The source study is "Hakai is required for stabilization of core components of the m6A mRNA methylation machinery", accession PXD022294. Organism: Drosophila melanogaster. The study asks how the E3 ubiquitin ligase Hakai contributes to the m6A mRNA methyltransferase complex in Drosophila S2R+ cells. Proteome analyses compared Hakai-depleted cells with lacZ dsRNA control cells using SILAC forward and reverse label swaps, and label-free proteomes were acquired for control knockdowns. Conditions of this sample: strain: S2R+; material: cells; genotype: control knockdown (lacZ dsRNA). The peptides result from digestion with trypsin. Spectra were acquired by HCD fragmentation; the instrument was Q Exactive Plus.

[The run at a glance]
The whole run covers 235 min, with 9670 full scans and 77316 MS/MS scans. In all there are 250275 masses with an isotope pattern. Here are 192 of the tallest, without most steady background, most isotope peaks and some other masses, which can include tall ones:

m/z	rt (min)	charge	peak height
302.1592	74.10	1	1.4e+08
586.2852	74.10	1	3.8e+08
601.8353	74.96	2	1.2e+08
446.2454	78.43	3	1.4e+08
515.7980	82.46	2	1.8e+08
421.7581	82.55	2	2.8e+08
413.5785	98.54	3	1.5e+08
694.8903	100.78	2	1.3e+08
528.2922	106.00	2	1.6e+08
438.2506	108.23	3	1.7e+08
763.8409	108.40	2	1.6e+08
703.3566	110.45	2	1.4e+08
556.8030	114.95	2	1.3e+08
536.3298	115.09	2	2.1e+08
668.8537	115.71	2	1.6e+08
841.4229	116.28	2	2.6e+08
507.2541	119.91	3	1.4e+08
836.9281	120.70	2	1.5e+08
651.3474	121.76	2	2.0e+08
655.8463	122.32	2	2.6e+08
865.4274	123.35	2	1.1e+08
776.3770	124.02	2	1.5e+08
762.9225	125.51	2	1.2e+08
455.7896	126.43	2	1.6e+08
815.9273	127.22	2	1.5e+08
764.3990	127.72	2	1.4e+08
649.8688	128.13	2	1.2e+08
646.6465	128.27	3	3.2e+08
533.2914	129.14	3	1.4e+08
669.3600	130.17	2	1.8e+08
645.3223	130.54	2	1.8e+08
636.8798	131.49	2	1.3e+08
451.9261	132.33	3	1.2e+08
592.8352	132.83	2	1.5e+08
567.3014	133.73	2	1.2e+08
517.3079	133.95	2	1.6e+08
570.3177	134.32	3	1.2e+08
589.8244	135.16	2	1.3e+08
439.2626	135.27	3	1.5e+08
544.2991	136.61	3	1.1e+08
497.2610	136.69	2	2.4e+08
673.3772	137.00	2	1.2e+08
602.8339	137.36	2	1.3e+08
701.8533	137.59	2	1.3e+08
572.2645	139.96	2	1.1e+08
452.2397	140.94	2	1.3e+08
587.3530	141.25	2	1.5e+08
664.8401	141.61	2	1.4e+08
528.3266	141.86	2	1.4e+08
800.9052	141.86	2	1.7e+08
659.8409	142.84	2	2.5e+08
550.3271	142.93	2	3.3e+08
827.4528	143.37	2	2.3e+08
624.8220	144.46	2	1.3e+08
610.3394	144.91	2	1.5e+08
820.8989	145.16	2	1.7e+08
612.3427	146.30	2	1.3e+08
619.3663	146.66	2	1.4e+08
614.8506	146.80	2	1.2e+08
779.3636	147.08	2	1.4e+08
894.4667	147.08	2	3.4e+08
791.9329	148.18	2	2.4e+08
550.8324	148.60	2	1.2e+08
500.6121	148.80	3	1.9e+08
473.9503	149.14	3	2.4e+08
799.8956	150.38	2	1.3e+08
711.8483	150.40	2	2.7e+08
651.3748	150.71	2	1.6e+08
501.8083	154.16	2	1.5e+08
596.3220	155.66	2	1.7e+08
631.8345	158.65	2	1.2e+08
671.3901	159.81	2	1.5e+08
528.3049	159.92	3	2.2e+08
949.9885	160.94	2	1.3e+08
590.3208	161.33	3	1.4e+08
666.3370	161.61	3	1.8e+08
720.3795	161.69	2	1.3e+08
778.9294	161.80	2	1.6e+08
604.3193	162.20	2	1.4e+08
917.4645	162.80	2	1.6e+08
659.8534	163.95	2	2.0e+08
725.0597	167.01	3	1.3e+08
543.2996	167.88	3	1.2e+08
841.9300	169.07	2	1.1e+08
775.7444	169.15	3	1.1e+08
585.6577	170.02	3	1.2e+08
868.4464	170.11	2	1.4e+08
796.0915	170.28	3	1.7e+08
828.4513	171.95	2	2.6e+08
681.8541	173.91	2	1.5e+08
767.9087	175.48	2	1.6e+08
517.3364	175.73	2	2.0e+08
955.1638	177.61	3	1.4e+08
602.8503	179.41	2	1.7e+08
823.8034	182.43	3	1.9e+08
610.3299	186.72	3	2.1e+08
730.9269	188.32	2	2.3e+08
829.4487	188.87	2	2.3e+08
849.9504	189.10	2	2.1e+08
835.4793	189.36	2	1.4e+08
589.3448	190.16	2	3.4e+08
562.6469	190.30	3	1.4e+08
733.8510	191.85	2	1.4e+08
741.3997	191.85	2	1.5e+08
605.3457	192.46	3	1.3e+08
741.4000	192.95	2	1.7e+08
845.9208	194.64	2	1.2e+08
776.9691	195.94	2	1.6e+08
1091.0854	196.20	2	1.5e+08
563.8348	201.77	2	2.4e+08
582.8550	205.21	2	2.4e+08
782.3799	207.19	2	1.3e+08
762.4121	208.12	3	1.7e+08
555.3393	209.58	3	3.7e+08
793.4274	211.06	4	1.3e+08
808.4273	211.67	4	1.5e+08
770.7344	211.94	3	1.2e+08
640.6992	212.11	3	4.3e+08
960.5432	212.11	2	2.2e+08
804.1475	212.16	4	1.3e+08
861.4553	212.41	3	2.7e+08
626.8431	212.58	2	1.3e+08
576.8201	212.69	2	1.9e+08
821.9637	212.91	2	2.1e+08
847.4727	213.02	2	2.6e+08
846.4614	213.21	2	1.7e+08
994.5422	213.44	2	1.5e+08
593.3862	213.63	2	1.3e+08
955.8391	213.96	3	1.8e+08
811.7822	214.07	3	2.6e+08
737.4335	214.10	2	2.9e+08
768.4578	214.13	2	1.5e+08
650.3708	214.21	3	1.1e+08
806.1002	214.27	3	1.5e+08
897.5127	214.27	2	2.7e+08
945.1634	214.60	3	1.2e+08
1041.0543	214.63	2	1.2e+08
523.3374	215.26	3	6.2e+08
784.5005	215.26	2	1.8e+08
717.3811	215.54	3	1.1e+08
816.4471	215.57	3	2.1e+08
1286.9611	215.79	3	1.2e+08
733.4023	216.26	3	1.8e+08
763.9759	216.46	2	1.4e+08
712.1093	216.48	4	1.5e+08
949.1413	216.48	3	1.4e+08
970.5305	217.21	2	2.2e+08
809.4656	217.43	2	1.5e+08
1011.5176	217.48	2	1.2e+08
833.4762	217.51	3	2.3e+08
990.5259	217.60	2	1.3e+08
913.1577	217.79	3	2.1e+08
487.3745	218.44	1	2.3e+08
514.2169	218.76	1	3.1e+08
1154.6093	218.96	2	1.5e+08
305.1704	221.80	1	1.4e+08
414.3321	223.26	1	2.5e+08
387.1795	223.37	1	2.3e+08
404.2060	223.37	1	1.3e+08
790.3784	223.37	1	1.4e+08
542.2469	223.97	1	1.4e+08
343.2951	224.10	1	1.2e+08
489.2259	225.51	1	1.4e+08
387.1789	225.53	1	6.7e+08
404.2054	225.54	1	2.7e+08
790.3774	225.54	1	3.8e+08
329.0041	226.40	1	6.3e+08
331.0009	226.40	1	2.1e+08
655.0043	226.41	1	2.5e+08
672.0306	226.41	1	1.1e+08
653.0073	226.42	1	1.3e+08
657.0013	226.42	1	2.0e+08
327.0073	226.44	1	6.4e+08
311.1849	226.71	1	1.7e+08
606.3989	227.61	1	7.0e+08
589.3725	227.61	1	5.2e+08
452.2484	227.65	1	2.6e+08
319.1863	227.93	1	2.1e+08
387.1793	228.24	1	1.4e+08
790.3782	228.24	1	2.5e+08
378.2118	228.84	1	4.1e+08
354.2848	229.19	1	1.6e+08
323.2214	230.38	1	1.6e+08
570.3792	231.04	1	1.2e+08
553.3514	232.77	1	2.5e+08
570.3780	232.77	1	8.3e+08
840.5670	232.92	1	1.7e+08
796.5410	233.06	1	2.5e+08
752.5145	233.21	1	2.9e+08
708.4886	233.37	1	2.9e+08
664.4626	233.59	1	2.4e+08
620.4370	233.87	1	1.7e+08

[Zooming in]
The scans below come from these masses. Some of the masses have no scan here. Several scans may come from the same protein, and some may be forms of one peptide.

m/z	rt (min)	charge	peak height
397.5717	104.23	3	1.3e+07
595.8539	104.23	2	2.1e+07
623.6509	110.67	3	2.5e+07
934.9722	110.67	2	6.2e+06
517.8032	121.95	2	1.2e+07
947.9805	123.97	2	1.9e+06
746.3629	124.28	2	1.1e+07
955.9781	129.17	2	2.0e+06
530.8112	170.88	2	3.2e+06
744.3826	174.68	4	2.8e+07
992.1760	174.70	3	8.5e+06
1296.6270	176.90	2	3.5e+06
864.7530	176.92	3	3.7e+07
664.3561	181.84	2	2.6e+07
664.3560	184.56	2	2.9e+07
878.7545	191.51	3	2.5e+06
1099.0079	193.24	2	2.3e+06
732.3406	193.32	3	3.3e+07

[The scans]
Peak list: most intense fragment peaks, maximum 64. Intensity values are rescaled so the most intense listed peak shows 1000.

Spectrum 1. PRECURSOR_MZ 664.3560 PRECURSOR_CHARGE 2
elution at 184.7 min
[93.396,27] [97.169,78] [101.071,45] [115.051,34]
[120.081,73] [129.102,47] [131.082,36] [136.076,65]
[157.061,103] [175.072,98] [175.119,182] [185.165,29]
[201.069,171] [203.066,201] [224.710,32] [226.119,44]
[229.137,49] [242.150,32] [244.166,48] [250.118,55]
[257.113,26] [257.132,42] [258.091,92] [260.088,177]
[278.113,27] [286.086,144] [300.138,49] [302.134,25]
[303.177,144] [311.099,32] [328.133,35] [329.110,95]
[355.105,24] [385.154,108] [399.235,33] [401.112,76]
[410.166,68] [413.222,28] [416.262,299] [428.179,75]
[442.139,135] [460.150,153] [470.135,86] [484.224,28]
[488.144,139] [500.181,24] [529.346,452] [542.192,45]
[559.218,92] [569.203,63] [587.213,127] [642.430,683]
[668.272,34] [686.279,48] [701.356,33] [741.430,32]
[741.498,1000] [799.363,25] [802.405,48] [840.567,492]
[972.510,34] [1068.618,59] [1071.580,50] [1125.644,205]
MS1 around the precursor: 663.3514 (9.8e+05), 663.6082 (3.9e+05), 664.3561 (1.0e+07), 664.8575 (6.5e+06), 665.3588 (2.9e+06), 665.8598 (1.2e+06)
Ions assigned: y1 +R = 175.12 | y2 +Q = 303.18 | y3 +L = 416.26 | y4 +L = 529.35 | y5 +L = 642.43 | y6 +V = 741.50 | y7 +V = 840.57 | y8 +C(+125.05) = 1068.62 | y9 +G = 1125.64 | b2 +SD = 203.07 | b3 +G = 260.09 | b4 +C(+125.05) = 488.14 | b5 +V = 587.21 | b6 +V = 686.28 | b7 +L = 799.36 | y3-NH3 = 399.24 | b4-H2O = 470.14 | b5-H2O = 569.20 | b6-H2O = 668.27 | a2 = 175.07 | a4 = 460.15 | a5 = 559.22 | internal-LQ = 242.15 | internal-GC(+125.05)-CO = 258.09 | internal-GC(+125.05) = 286.09 | internal-C(+125.05)V-CO = 300.14 | internal-C(+125.05)V = 328.13 | internal-GC(+125.05)V = 385.15 | internal-DGC(+125.05) = 401.11 | internal-GC(+125.05)VV = 484.22 | internal-DGC(+125.05)V = 500.18 | imm(Q) = 101.07
Assignment: SDGC(+125.05)VVLLLQR
Probability correct: 99%

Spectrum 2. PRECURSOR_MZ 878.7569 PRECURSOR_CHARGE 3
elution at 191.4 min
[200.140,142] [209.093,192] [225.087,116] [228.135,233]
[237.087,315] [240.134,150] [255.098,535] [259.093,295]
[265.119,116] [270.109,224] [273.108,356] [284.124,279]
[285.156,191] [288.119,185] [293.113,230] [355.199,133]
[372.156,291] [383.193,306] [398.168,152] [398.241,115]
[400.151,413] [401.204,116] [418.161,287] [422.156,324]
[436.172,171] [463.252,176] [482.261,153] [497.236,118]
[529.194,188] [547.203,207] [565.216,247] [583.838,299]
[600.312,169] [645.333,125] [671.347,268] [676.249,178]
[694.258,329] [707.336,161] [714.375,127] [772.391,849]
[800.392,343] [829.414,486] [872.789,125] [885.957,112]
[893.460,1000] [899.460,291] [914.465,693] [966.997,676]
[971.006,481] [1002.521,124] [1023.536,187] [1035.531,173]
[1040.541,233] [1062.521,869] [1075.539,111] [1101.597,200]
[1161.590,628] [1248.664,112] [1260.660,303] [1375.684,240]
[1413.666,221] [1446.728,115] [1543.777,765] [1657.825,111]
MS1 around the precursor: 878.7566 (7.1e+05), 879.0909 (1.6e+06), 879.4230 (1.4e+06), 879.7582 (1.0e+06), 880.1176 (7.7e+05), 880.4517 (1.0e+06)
Ions assigned: y5 = 463.25 | y6 +H = 600.31 | y7 +A = 671.35 | y8 +E = 800.39 | y9 +V = 899.46 | y10 +Y = 1062.52 | y11 +V = 1161.59 | y12 +V = 1260.66 | y13 +D = 1375.68 | y14 +A = 1446.73 | y15 +P = 1543.78 | y15²⁺ = 772.39 | y16 +N = 1657.83 | y16²⁺ = 829.41 | y17²⁺ +L = 885.96 | y18²⁺ +G = 914.47 | y19²⁺ +I = 971.01 | y20²⁺ +E = 1035.53 | b2 +(+42.01)-ET = 273.11 | b3 +Y = 436.17 | b4 +E = 565.22 | b5 +E = 694.26 | b2-H2O = 255.10 | b3-H2O = 418.16 | b4-H2O = 547.20 | b5-H2O = 676.25 | internal-LN-CO = 200.14 | internal-LN = 228.14 | internal-EE = 259.09 | internal-TY = 265.12 | internal-PAD = 284.12 | internal-GLN = 285.16 | internal-YE = 293.11 | internal-PADV = 383.19 | internal-NPAD = 398.17 | internal-IGLN = 398.24 | internal-YEE = 422.16 | internal-PADVV = 482.26
Assignment: (+42.01)-ETYEEIGLNPADVVYVEAHGTGTK
Probability correct: 85%

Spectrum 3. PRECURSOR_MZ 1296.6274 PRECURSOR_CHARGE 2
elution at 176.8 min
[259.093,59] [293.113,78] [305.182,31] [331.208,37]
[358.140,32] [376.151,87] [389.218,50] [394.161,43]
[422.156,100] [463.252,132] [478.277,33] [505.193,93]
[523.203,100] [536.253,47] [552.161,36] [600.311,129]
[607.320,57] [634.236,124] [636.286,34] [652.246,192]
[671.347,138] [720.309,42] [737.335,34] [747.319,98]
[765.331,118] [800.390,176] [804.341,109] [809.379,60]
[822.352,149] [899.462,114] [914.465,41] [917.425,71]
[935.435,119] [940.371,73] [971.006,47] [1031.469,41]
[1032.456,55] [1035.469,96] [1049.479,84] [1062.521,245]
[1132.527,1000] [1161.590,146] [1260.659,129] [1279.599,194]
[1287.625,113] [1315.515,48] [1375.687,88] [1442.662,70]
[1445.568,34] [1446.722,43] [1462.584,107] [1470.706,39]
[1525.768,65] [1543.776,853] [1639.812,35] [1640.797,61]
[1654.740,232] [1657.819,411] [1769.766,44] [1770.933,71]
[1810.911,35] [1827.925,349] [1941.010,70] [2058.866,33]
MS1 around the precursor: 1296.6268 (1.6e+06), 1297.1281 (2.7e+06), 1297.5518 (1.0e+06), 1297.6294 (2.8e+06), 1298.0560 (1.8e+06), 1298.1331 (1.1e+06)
Against scan 2, the neutral mass is about 42.01 Da lighter. Shared peaks include that scan's y11, y12, y13, y14, y15, y16, y18²⁺ and y19²⁺. Shifted by that mass: scan 2's b3 to 394.16, b4 to 523.20, b5 to 652.25.
Ions assigned: y3 +GTK = 305.18 | y5 +GT = 463.25 | y6 +H = 600.31 | y7 +A = 671.35 | y8 +E = 800.39 | y9 +V = 899.46 | y10 +Y = 1062.52 | y11 +V = 1161.59 | y12 +V = 1260.66 | y13 +D = 1375.69 | y14 +A = 1446.72 | y15 +P = 1543.78 | y16 +N = 1657.82 | y18 +GL = 1827.93 | y18²⁺ = 914.47 | y19 +I = 1941.01 | y19²⁺ = 971.01 | b3 +ETY = 394.16 | b4 +E = 523.20 | b5 +E = 652.25 | b6 +I = 765.33 | b7 +G = 822.35 | b8 +L = 935.44 | b9 +N = 1049.48 | y15-H2O = 1525.77 | y16-H2O = 1639.81 | y16-NH3 = 1640.80 | y18-NH3 = 1810.91 | b3-H2O = 376.15 | b4-H2O = 505.19 | b5-H2O = 634.24 | b6-H2O = 747.32 | b7-H2O = 804.34 | b8-H2O = 917.43 | b9-H2O = 1031.47 | b9-NH3 = 1032.46 | a6 = 737.34 | precursor-H2O²⁺ = 1287.63 | internal-EE = 259.09 | internal-YE = 293.11 | internal-YEE = 422.16
Assignment: ETYEEIGLNPADVVYVEAHGTGTK
Probability correct: 99%

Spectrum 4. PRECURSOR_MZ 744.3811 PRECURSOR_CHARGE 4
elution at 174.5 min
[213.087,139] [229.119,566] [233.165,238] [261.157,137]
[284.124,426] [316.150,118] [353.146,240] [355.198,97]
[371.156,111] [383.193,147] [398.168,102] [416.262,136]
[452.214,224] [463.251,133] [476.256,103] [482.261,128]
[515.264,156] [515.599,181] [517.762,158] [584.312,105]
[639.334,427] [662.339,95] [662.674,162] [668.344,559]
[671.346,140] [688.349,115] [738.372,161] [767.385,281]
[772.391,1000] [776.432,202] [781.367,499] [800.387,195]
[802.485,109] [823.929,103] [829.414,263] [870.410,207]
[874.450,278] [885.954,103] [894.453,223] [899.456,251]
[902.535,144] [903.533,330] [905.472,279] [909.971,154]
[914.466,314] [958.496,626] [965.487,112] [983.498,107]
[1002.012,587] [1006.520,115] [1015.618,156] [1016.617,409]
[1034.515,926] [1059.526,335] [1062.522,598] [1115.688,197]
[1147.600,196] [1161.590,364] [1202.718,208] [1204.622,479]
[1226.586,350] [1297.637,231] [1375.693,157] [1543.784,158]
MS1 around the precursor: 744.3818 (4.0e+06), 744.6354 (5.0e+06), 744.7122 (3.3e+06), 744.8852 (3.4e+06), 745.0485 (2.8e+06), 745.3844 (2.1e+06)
Compared with scan 3, the neutral mass is about 382.26 Da heavier. The peaks in common include that scan's y7, y8, y9, y10, y11, y13, y15 and y18²⁺. Shifted by that mass: scan 3's b3 to 776.43 (b6 here), b4 to 905.47 (b7 here), b5 to 1034.52 (b8 here), b6 to 1147.60 (b9 here), b7 to 1204.62 (b10 here).
Ions assigned: y5 = 463.25 | y7 +AH = 671.35 | y8 +E = 800.39 | y9 +V = 899.46 | y10 +Y = 1062.52 | y11 +V = 1161.59 | y13 +DV = 1375.69 | y13²⁺ = 688.35 | y15 +PA = 1543.78 | y15²⁺ = 772.39 | y15³⁺ = 515.26 | y16²⁺ +N = 829.41 | y17²⁺ +L = 885.95 | y18²⁺ +G = 914.47 | b6 = 776.43 | b7 +E = 905.47 | b8 +E = 1034.52 | b8²⁺ = 517.76 | b9 +I = 1147.60 | b10 +G = 1204.62 | a8 = 1006.52 | internal-PAD = 284.12 | internal-PADV = 383.19 | internal-NPAD = 398.17 | internal-PADVV = 482.26 | y15³⁺ 13C = 515.60
Assignment: LIRETYEEIGLNPADVVYVEAHGTGTK
Probability correct: 99%
Likely interfering peptide: LDSPATLHVAFNALSC(+125.05)YRK (3+, m/z 744.38): b2 = 229.12 | b3 = 316.15 | y5 = 781.37 | y6 = 894.45 | y7 = 965.49 | y10 = 1297.64

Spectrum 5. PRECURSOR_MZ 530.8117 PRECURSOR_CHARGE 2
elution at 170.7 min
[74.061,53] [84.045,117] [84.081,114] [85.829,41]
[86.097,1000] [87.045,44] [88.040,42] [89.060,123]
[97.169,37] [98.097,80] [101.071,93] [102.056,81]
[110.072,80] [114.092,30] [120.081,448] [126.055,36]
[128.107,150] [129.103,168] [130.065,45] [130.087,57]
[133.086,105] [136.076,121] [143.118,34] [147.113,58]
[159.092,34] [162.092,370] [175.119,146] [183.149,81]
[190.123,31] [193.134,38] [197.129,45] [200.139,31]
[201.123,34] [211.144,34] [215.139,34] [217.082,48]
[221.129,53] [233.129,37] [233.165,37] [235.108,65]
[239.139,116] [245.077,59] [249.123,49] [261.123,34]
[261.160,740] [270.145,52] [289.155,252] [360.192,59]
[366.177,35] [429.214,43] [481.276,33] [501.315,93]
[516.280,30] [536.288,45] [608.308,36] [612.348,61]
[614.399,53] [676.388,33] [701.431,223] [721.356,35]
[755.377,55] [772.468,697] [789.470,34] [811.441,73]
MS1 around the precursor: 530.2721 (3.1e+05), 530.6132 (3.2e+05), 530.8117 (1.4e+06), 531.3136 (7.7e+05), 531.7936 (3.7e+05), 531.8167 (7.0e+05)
Ions assigned: y1 +R = 175.12 | y4 +LNV = 501.32 | y5 +I = 614.40 | y6 +S = 701.43 | y7 +A = 772.47 | b2 +(+26.02)-VY = 289.16 | b3 +A = 360.19 | b4-H2O = 429.21 | a1 = 98.10 | a2 = 261.16 | internal-SI = 201.12 | internal-YA = 235.11 | imm(L/I) = 86.10 | imm(Y) = 136.08
Assignment: (+26.02)-VYASILNVR
Probability correct: 70%

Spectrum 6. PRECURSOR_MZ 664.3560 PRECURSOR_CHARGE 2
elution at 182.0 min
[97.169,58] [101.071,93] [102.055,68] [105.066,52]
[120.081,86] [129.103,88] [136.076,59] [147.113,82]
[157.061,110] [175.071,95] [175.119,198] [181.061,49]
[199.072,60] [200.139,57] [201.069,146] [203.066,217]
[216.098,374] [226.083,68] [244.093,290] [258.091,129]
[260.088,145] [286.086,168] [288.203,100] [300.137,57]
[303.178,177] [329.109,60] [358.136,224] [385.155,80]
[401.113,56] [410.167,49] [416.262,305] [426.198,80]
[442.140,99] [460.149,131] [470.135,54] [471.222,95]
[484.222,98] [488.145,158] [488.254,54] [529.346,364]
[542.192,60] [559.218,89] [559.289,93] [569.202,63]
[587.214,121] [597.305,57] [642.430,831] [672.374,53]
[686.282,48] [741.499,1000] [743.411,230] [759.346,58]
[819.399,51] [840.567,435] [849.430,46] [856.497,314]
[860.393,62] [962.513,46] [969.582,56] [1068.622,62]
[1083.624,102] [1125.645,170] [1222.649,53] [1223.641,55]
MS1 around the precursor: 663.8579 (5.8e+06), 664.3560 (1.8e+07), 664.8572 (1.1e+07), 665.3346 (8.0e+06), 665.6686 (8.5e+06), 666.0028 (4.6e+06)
Same precursor as scan 1, but 3 min earlier. Shared peaks include that scan's y2, y3, y4, y5, y6, y7, y8 and y9.
Ions assigned: y1 +R = 175.12 | y2 +Q = 303.18 | y3 +L = 416.26 | y4 +L = 529.35 | y5 +L = 642.43 | y6 +V = 741.50 | y7 +V = 840.57 | y8 +C(+125.05) = 1068.62 | y9 +G = 1125.65 | b2 +SD = 203.07 | b3 +G = 260.09 | b4 +C(+125.05) = 488.15 | b5 +V = 587.21 | b6 +V = 686.28 | y10-NH3 = 1223.64 | b4-H2O = 470.14 | b5-H2O = 569.20 | a2 = 175.07 | a4 = 460.15 | a5 = 559.22 | internal-GC(+125.05)-CO = 258.09 | internal-GC(+125.05) = 286.09 | internal-GC(+125.05)V = 385.16 | internal-DGC(+125.05) = 401.11 | internal-GC(+125.05)VV = 484.22 | imm(Q) = 101.07
Assignment: SDGC(+125.05)VVLLLQR
Probability correct: 99%

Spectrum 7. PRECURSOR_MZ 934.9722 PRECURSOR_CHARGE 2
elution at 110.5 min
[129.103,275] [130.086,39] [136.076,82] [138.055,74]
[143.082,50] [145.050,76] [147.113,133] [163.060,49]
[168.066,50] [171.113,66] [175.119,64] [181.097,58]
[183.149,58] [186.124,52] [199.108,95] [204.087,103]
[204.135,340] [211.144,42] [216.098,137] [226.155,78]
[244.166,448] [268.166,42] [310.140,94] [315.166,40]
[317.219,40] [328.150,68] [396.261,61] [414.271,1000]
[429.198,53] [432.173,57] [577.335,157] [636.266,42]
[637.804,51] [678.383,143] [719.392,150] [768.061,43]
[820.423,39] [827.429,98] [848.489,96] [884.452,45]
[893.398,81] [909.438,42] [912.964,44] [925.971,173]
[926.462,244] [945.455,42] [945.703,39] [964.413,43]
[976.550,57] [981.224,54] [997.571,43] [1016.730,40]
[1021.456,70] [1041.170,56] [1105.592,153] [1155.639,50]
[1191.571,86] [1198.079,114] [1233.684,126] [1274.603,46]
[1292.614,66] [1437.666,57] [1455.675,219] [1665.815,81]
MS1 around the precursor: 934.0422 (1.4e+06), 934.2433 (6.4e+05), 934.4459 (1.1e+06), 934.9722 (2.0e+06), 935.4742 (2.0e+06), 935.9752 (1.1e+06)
Ions assigned: y1 +K = 147.11 | y2 +G = 204.14 | y3 +I = 317.22 | y4 +P = 414.27 | y5 +Y = 577.34 | y6 +T = 678.38 | y8 +GI = 848.49 | y9 +Q = 976.55 | y10 +E = 1105.59 | y11 +K = 1233.68 | y13²⁺ +GF = 719.39 | y15²⁺ +TD = 827.43 | y16²⁺ +N = 884.45 | b2 +TN = 216.10 | b4 +TD = 432.17 | b6 +GF = 636.27 | b8 +KE = 893.40 | b9 +Q = 1021.46 | b11 +GI = 1191.57 | b12 +T = 1292.61 | b13 +Y = 1455.68 | b15 +PI = 1665.82 | y1-H2O = 129.10 | y1-NH3 = 130.09 | y2-H2O = 186.12 | y4-H2O = 396.26 | b12-H2O = 1274.60 | b12-H2O²⁺ = 637.80 | b13-H2O = 1437.67 | precursor-H2O²⁺ = 925.97 | precursor-NH3²⁺ = 926.46 | internal-GI = 171.11 | internal-PI-CO = 183.15 | internal-PI = 211.14 | internal-PIG = 268.17 | imm(Y) = 136.08
Assignment: TNTDGFKEQGITYPIGK
Probability correct: 99%

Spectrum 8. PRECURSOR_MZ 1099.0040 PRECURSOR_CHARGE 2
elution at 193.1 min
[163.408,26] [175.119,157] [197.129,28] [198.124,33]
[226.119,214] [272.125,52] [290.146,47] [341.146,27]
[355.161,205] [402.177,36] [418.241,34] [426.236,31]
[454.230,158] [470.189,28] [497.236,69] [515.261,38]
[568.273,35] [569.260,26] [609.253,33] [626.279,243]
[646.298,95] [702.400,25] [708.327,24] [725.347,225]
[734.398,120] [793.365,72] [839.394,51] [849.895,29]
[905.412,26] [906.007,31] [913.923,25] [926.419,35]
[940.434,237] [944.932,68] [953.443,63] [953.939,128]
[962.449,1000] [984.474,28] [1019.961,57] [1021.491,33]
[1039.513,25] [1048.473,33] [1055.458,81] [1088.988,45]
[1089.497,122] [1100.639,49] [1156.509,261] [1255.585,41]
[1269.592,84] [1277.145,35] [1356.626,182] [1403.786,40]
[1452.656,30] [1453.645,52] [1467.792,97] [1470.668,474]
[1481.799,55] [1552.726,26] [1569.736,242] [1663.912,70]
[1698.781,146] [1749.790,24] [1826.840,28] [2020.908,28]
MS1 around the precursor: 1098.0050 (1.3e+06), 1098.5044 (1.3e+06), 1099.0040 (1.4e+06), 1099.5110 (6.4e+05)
Ions assigned: y1 +R = 175.12 | y2 +D = 290.15 | y3 +K = 418.24 | y4 +C(+125.05) = 646.30 | y5 +F = 793.37 | y6 +F = 940.43 | y7 +D = 1055.46 | y8 +T = 1156.51 | y9 +I = 1269.59 | y10 +S = 1356.63 | y11 +N = 1470.67 | y12 +V = 1569.74 | y13 +E = 1698.78 | y13²⁺ = 849.90 | y14 +Q = 1826.84 | y14²⁺ = 913.92 | y15²⁺ +P = 962.45 | y16²⁺ +D = 1019.96 | y17²⁺ +G = 1048.47 | b3 +VGD = 272.13 | b5 +PQ = 497.24 | b6 +E = 626.28 | b7 +V = 725.35 | b8 +N = 839.39 | b9 +S = 926.42 | b10 +I = 1039.51 | b12 +TD = 1255.59 | b16²⁺ = 953.44 | b17 +D = 2020.91 | y11-H2O = 1452.66 | y11-NH3 = 1453.65 | y14-NH3²⁺ = 905.41 | y15-NH3²⁺ = 953.94 | b6-NH3 = 609.25 | b7-NH3 = 708.33 | b10-H2O = 1021.49 | b16-NH3²⁺ = 944.93 | precursor-NH3²⁺ = 1089.50 | internal-PQ-CO = 198.12 | internal-PQ = 226.12 | internal-DPQ = 341.15 | internal-PQE = 355.16 | internal-PQEV = 454.23 | internal-DPQE = 470.19 | internal-PQEVN = 568.27
Assignment: VGDPQEVNSITDFFC(+125.05)KDR picked at isotope +2
Probability correct: 90%

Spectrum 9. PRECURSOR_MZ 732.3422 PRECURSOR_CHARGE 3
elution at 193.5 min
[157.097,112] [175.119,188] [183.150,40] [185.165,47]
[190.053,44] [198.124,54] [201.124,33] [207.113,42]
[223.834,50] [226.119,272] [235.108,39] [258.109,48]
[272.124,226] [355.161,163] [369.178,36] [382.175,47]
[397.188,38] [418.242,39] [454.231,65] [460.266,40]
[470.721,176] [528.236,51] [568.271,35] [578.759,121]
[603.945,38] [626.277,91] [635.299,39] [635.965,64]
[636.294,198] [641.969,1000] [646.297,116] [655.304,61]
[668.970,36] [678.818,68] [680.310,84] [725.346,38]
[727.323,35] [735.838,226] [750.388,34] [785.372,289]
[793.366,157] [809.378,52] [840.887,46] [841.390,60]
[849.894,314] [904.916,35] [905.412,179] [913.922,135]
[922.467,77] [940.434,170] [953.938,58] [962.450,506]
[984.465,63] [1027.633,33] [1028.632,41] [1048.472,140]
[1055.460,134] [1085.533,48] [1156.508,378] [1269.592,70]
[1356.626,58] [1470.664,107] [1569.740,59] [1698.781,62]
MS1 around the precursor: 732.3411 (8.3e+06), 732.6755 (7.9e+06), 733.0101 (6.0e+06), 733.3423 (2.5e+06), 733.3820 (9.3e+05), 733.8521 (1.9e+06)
Ions assigned: y1 +R = 175.12 | y3 +KD = 418.24 | y4 +C(+125.05) = 646.30 | y5 +F = 793.37 | y5²⁺ = 397.19 | y6 +F = 940.43 | y6²⁺ = 470.72 | y7 +D = 1055.46 | y7²⁺ = 528.24 | y8 +T = 1156.51 | y8²⁺ = 578.76 | y9 +I = 1269.59 | y9²⁺ = 635.30 | y10 +S = 1356.63 | y10²⁺ = 678.82 | y11 +N = 1470.66 | y11²⁺ = 735.84 | y12 +V = 1569.74 | y12²⁺ = 785.37 | y13 +E = 1698.78 | y13²⁺ = 849.89 | y14²⁺ +Q = 913.92 | y15²⁺ +P = 962.45 | y15³⁺ = 641.97 | y16³⁺ +D = 680.31 | y17²⁺ +G = 1048.47 | b2 +VG = 157.10 | b3 +D = 272.12 | b4 +P = 369.18 | b6 +QE = 626.28 | b7 +V = 725.35 | y11-NH3²⁺ = 727.32 | y13-H2O²⁺ = 840.89 | y14-H2O²⁺ = 904.92 | y14-NH3²⁺ = 905.41 | y15-NH3²⁺ = 953.94 | internal-PQ-CO = 198.12 | internal-SI = 201.12 | internal-PQ = 226.12 | internal-QE = 258.11 | internal-PQE = 355.16 | internal-PQEV = 454.23 | internal-PQEVN = 568.27 | internal-PQEVNS = 655.30 | y13-H2O²⁺ 13C = 841.39
Assignment: VGDPQEVNSITDFFC(+125.05)KDR
Probability correct: 99%

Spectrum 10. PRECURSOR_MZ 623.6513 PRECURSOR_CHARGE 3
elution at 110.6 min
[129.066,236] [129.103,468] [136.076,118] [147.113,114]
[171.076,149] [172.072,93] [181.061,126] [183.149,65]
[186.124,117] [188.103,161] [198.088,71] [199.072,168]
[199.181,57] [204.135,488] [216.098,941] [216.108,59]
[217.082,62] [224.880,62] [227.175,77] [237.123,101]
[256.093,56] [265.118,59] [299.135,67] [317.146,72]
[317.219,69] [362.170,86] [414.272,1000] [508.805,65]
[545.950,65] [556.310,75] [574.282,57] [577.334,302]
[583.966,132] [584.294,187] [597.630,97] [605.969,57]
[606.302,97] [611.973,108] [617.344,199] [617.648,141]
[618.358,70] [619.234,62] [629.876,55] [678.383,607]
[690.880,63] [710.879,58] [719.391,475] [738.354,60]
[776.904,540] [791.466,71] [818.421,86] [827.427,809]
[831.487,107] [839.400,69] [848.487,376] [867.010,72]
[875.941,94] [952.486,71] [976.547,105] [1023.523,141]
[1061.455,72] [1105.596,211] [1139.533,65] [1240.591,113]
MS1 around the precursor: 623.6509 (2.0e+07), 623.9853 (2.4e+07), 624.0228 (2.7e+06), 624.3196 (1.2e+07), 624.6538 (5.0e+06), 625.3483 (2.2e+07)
The same neutral mass as scan 7, in a different charge state and at about the same time. The peaks in common include that scan's y4, y5, y6, y8, y9, y10, y13²⁺ and y15²⁺.
Ions assigned: y1 +K = 147.11 | y2 +G = 204.14 | y3 +I = 317.22 | y4 +P = 414.27 | y5 +Y = 577.33 | y6 +T = 678.38 | y7 +I = 791.47 | y8 +G = 848.49 | y9 +Q = 976.55 | y10 +E = 1105.60 | y11²⁺ +K = 617.34 | y12²⁺ +F = 690.88 | y13²⁺ +G = 719.39 | y14²⁺ +D = 776.90 | y15²⁺ +T = 827.43 | b2 +TN = 216.10 | b3 +T = 317.15 | y1-H2O = 129.10 | y2-H2O = 186.12 | y13-NH3²⁺ = 710.88 | y15-H2O²⁺ = 818.42 | y16-NH3²⁺ = 875.94 | b2-H2O = 198.09 | b2-NH3 = 199.07 | b3-H2O = 299.14 | b6-NH3 = 619.23 | b10-NH3 = 1061.46 | a2 = 188.10 | precursor-H2O³⁺ = 617.65 | internal-TD = 217.08 | internal-TY-CO = 237.12 | internal-TY = 265.12 | internal-TYP = 362.17 | imm(Y) = 136.08
Assignment: TNTDGFKEQGITYPIGK
Probability correct: 99%

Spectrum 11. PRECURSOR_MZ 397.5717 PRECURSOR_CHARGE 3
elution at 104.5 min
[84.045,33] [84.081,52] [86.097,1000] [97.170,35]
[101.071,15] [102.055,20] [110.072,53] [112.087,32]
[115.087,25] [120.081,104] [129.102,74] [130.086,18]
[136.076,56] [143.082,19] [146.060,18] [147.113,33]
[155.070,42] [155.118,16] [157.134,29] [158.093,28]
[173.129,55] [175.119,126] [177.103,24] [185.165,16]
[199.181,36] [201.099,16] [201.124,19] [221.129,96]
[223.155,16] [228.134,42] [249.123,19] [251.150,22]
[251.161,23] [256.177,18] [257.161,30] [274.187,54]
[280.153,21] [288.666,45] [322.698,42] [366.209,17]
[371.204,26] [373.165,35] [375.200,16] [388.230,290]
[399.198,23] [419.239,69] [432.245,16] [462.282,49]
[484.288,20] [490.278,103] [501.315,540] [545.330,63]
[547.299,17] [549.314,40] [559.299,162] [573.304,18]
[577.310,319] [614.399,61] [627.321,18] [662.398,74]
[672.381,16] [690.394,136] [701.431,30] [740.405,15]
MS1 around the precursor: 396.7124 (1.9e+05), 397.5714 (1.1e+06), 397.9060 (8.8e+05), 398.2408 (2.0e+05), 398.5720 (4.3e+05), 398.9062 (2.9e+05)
Ions assigned: y1 +R = 175.12 | y2 +V = 274.19 | y3 +N = 388.23 | y4 +L = 501.32 | y4²⁺ = 251.16 | y5 +I = 614.40 | y6 +S = 701.43 | b2 +RV = 256.18 | b3 +Y = 419.24 | b4 +A = 490.28 | b5 +S = 577.31 | b6 +I = 690.39 | y1-NH3 = 158.09 | y2-NH3 = 257.16 | y3-NH3 = 371.20 | y4-NH3 = 484.29 | b2-NH3²⁺ = 120.08 | b5-H2O = 559.30 | b5-H2O²⁺ = 280.15 | b6-H2O = 672.38 | a4 = 462.28 | a5 = 549.31 | a6 = 662.40 | internal-SI-CO = 173.13 | internal-SI = 201.12 | internal-LN = 228.13 | imm(L/I) = 86.10 | imm(R-NH3) = 112.09 | imm(Y) = 136.08
Assignment: RVYASILNVR
Probability correct: 99%

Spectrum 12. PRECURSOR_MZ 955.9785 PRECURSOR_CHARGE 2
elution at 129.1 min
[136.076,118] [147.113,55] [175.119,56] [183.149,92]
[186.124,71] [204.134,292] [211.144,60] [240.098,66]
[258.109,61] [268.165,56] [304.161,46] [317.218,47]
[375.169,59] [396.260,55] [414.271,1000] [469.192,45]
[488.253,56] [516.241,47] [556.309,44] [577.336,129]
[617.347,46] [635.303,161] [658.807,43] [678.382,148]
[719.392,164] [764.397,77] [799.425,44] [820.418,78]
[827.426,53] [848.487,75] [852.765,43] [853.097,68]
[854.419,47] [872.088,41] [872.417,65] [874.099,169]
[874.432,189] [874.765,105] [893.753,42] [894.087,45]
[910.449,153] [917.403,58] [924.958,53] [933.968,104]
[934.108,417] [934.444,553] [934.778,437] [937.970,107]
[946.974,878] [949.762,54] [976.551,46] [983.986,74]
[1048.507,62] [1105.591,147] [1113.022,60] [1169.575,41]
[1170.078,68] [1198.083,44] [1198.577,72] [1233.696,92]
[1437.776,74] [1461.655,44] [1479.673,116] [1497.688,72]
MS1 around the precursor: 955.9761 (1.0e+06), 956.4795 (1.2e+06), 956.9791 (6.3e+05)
Relative to scan 10, this peptide measures about 42.01 Da heavier. Shared peaks include scan 10's y5, y6, y8, y9, y10, y11²⁺, y13²⁺ and y15²⁺. Moved by the same mass: that scan's b2 to 258.11.
Ions assigned: y1 +K = 147.11 | y2 +G = 204.13 | y3 +I = 317.22 | y4 +P = 414.27 | y5 +Y = 577.34 | y6 +T = 678.38 | y8 +GI = 848.49 | y9 +Q = 976.55 | y10 +E = 1105.59 | y11 +K = 1233.70 | y11²⁺ = 617.35 | y13 +GF = 1437.78 | y13²⁺ = 719.39 | y15²⁺ +TD = 827.43 | b2 +(+42.01)-TN = 258.11 | b13 = 1497.69 | b15²⁺ +PI = 854.42 | y2-H2O = 186.12 | y4-H2O = 396.26 | b2-H2O = 240.10 | b8-H2O = 917.40 | b12-H2O²⁺ = 658.81 | b13-H2O = 1479.67 | precursor-H2O²⁺ = 946.97 | internal-PI-CO = 183.15 | internal-PI = 211.14 | internal-PIG = 268.17 | imm(Y) = 136.08
Assignment: (+42.01)-TNTDGFKEQGITYPIGK
Probability correct: 80%

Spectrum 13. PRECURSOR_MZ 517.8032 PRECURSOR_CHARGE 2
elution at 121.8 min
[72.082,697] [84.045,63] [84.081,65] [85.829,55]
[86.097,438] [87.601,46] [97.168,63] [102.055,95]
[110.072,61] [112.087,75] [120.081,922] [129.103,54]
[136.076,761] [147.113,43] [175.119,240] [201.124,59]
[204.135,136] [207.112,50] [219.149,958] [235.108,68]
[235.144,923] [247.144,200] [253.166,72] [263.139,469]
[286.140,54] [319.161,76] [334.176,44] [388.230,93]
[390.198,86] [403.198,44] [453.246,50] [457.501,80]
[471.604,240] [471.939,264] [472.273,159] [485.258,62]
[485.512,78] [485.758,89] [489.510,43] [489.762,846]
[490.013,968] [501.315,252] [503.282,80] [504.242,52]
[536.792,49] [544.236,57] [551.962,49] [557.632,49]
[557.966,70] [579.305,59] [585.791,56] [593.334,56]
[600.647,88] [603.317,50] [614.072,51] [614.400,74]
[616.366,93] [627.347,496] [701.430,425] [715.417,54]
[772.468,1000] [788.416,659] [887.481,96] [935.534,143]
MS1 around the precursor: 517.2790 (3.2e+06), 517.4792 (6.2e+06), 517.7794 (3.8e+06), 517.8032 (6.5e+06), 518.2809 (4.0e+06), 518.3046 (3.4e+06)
Compared with scan 11, this peptide measures about 156.10 Da lighter. Recurring here: scan 11's y1, y3, y4, y5 and y6. Moved by the same mass: scan 11's b3 to 263.14 (b2 here), b4 to 334.18 (b3 here).
Ions assigned: y1 +R = 175.12 | y3 +NV = 388.23 | y4 +L = 501.32 | y5 +I = 614.40 | y6 +S = 701.43 | y7 +A = 772.47 | y8 +Y = 935.53 | b2 +VY = 263.14 | b3 +A = 334.18 | b4-H2O = 403.20 | a2 = 235.14 | internal-SI = 201.12 | internal-YA-CO = 207.11 | internal-YA = 235.11 | imm(V) = 72.08 | imm(L/I) = 86.10 | imm(R-NH3) = 112.09 | imm(Y) = 136.08
Assignment: VYASILNVR
Probability correct: 99%

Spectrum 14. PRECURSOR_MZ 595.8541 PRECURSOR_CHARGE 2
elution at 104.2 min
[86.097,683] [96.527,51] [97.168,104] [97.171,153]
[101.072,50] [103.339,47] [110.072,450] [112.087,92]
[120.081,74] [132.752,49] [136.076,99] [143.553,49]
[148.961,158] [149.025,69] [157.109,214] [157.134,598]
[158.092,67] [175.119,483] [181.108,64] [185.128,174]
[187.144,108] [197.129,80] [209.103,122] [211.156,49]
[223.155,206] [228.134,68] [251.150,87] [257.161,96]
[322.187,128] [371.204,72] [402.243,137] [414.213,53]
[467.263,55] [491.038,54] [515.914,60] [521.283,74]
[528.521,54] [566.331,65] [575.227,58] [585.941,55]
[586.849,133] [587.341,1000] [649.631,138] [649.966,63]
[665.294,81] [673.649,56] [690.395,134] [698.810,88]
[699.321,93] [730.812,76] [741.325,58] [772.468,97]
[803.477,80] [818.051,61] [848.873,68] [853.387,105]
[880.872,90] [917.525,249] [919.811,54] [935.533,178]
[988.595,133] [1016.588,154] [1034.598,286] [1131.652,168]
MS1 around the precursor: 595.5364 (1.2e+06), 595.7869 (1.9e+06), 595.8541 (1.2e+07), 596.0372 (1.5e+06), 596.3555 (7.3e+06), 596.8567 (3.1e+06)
Compared with scan 13, this peptide measures about 156.10 Da heavier. Recurring here: that scan's y1, y7 and y8.
Ions assigned: y1 +R = 175.12 | y7 = 772.47 | y8 +Y = 935.53 | y9 +V = 1034.60 | b6 = 690.40 | b7 +L = 803.48 | b7²⁺ = 402.24 | b8 +N = 917.53 | b9 +V = 1016.59 | y1-H2O = 157.11 | y1-NH3 = 158.09 | y2-NH3 = 257.16 | y3-NH3 = 371.20 | a9 = 988.60 | precursor-H2O²⁺ = 586.85 | precursor-NH3²⁺ = 587.34 | internal-LN = 228.13 | imm(L/I) = 86.10 | imm(R-NH3) = 112.09 | imm(Y) = 136.08
Assignment: RVYASILNVR
Probability correct: 99%

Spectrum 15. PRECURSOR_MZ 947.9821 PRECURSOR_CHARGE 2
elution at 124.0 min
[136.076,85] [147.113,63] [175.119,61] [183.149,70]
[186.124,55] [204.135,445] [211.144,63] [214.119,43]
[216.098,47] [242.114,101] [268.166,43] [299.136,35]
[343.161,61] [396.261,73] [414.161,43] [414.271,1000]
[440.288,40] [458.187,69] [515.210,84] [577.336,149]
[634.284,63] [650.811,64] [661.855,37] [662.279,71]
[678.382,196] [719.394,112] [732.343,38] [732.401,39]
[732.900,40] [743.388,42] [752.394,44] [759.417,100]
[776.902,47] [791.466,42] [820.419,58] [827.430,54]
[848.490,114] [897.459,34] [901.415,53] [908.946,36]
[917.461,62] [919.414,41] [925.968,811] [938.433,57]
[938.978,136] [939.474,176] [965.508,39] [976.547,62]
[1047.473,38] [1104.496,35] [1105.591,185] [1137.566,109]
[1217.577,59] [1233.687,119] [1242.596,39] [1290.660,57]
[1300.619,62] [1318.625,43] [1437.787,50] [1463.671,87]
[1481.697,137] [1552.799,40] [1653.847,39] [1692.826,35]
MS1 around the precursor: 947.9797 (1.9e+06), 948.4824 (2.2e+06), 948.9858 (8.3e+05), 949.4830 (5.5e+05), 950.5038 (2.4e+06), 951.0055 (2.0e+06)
Ions assigned: y1 +K = 147.11 | y2 +G = 204.14 | y4 +PI = 414.27 | y5 +Y = 577.34 | y6 +T = 678.38 | y7 +I = 791.47 | y8 +G = 848.49 | y9 +Q = 976.55 | y10 +E = 1105.59 | y11 +K = 1233.69 | y13 +GF = 1437.79 | y13²⁺ = 719.39 | y14 +D = 1552.80 | y14²⁺ = 776.90 | y15 +T = 1653.85 | y15²⁺ = 827.43 | b2 +(+26.02)-TN = 242.11 | b3 +T = 343.16 | b4 +D = 458.19 | b5 +G = 515.21 | b6 +F = 662.28 | b8 +KE = 919.41 | b9 +Q = 1047.47 | b10 +G = 1104.50 | b11 +I = 1217.58 | b12 +T = 1318.63 | b13 +Y = 1481.70 | y2-H2O = 186.12 | y4-H2O = 396.26 | b8-H2O = 901.42 | b12-H2O = 1300.62 | b12-H2O²⁺ = 650.81 | b13-H2O = 1463.67 | b13-H2O²⁺ = 732.34 | a2 = 214.12 | a6 = 634.28 | precursor-H2O²⁺ = 938.98 | precursor-NH3²⁺ = 939.47 | internal-PI-CO = 183.15 | internal-PI = 211.14 | internal-NT = 216.10 | internal-PIG = 268.17 | imm(Y) = 136.08
Assignment: (+26.02)-TNTDGFKEQGITYPIGK
Probability correct: 40%

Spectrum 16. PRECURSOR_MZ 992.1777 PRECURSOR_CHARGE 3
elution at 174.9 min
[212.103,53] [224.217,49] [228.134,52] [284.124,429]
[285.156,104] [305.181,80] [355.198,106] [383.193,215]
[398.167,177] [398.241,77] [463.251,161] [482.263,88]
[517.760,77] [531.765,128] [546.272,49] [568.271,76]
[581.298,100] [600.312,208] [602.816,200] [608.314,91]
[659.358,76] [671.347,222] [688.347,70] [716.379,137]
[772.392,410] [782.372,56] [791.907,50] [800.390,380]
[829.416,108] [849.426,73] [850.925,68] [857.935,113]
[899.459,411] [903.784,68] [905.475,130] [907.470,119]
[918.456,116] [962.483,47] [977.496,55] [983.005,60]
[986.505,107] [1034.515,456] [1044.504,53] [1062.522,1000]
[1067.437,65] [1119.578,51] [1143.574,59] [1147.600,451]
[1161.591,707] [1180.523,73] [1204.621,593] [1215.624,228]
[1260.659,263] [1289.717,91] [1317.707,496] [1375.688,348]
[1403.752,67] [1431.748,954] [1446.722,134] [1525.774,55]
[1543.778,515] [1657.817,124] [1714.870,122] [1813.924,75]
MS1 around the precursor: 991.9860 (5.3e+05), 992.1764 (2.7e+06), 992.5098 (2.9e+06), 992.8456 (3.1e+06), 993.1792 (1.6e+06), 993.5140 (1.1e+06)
Same neutral mass as scan 4, at another charge and at about the same time. Recurring here: that scan's y9, y10, y11, y13, y13²⁺, y15, y15²⁺ and y16²⁺.
Ions assigned: y3 +GTK = 305.18 | y5 +GT = 463.25 | y6 +H = 600.31 | y7 +A = 671.35 | y8 +E = 800.39 | y9 +V = 899.46 | y10 +Y = 1062.52 | y10²⁺ = 531.77 | y11 +V = 1161.59 | y11²⁺ = 581.30 | y12 +V = 1260.66 | y13 +D = 1375.69 | y13²⁺ = 688.35 | y14 +A = 1446.72 | y15 +P = 1543.78 | y15²⁺ = 772.39 | y16 +N = 1657.82 | y16²⁺ = 829.42 | b7 = 905.48 | b8 +E = 1034.52 | b8²⁺ = 517.76 | b9 +I = 1147.60 | b10 +G = 1204.62 | b10²⁺ = 602.82 | b11 +L = 1317.71 | b11²⁺ = 659.36 | b12 +N = 1431.75 | b12²⁺ = 716.38 | b15 +PAD = 1714.87 | b15²⁺ = 857.94 | b16 +V = 1813.92 | b16²⁺ = 907.47 | y8-H2O = 782.37 | y10-H2O = 1044.50 | y11-H2O = 1143.57 | y15-H2O = 1525.77 | b14-NH3²⁺ = 791.91 | b15-NH3²⁺ = 849.43 | a11 = 1289.72 | a12 = 1403.75 | precursor-NH3³⁺ = 986.51 | internal-NP = 212.10 | internal-LN = 228.13 | internal-PAD = 284.12 | internal-GLN = 285.16 | internal-PADV = 383.19 | internal-NPAD = 398.17 | internal-IGLN = 398.24 | internal-PADVV = 482.26
Assignment: LIRETYEEIGLNPADVVYVEAHGTGTK
Probability correct: 99%

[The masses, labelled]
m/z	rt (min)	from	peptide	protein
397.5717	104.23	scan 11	RVYASILNVR	FASN1
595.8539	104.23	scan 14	RVYASILNVR	FASN1
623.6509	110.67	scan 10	TNTDGFKEQGITYPIGK	FASN1
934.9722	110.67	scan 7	TNTDGFKEQGITYPIGK	FASN1
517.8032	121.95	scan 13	VYASILNVR	FASN1
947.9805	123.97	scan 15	(+26.02)-TNTDGFKEQGITYPIGK (only a guess)	FASN1, if the peptide is right
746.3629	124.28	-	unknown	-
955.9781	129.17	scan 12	(+42.01)-TNTDGFKEQGITYPIGK (uncertain)	FASN1, if the peptide is right
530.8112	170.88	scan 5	(+26.02)-VYASILNVR (uncertain)	FASN1, if the peptide is right
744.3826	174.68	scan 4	LIRETYEEIGLNPADVVYVEAHGTGTK	FASN1
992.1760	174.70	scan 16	LIRETYEEIGLNPADVVYVEAHGTGTK	FASN1
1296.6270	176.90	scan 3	ETYEEIGLNPADVVYVEAHGTGTK	FASN1
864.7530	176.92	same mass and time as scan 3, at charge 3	ETYEEIGLNPADVVYVEAHGTGTK	FASN1
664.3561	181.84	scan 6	SDGC(+125.05)VVLLLQR	FASN1
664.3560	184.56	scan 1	SDGC(+125.05)VVLLLQR	FASN1
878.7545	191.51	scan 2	(+42.01)-ETYEEIGLNPADVVYVEAHGTGTK	FASN1
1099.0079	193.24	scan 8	VGDPQEVNSITDFFC(+125.05)KDR picked at isotope +2	FASN1
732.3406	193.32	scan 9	VGDPQEVNSITDFFC(+125.05)KDR	FASN1

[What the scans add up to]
- Scans 1, 2, 3, 4, 6, 7, 8, 9, 10, 11, 13, 14 and 16: 7 peptides of Fatty acid synthase (FASN1, B7Z001). These scans cover residues 365-375, 381-407 and 412-456 of its 2540 residues. Scans 5, 12 and 15 may belong here too.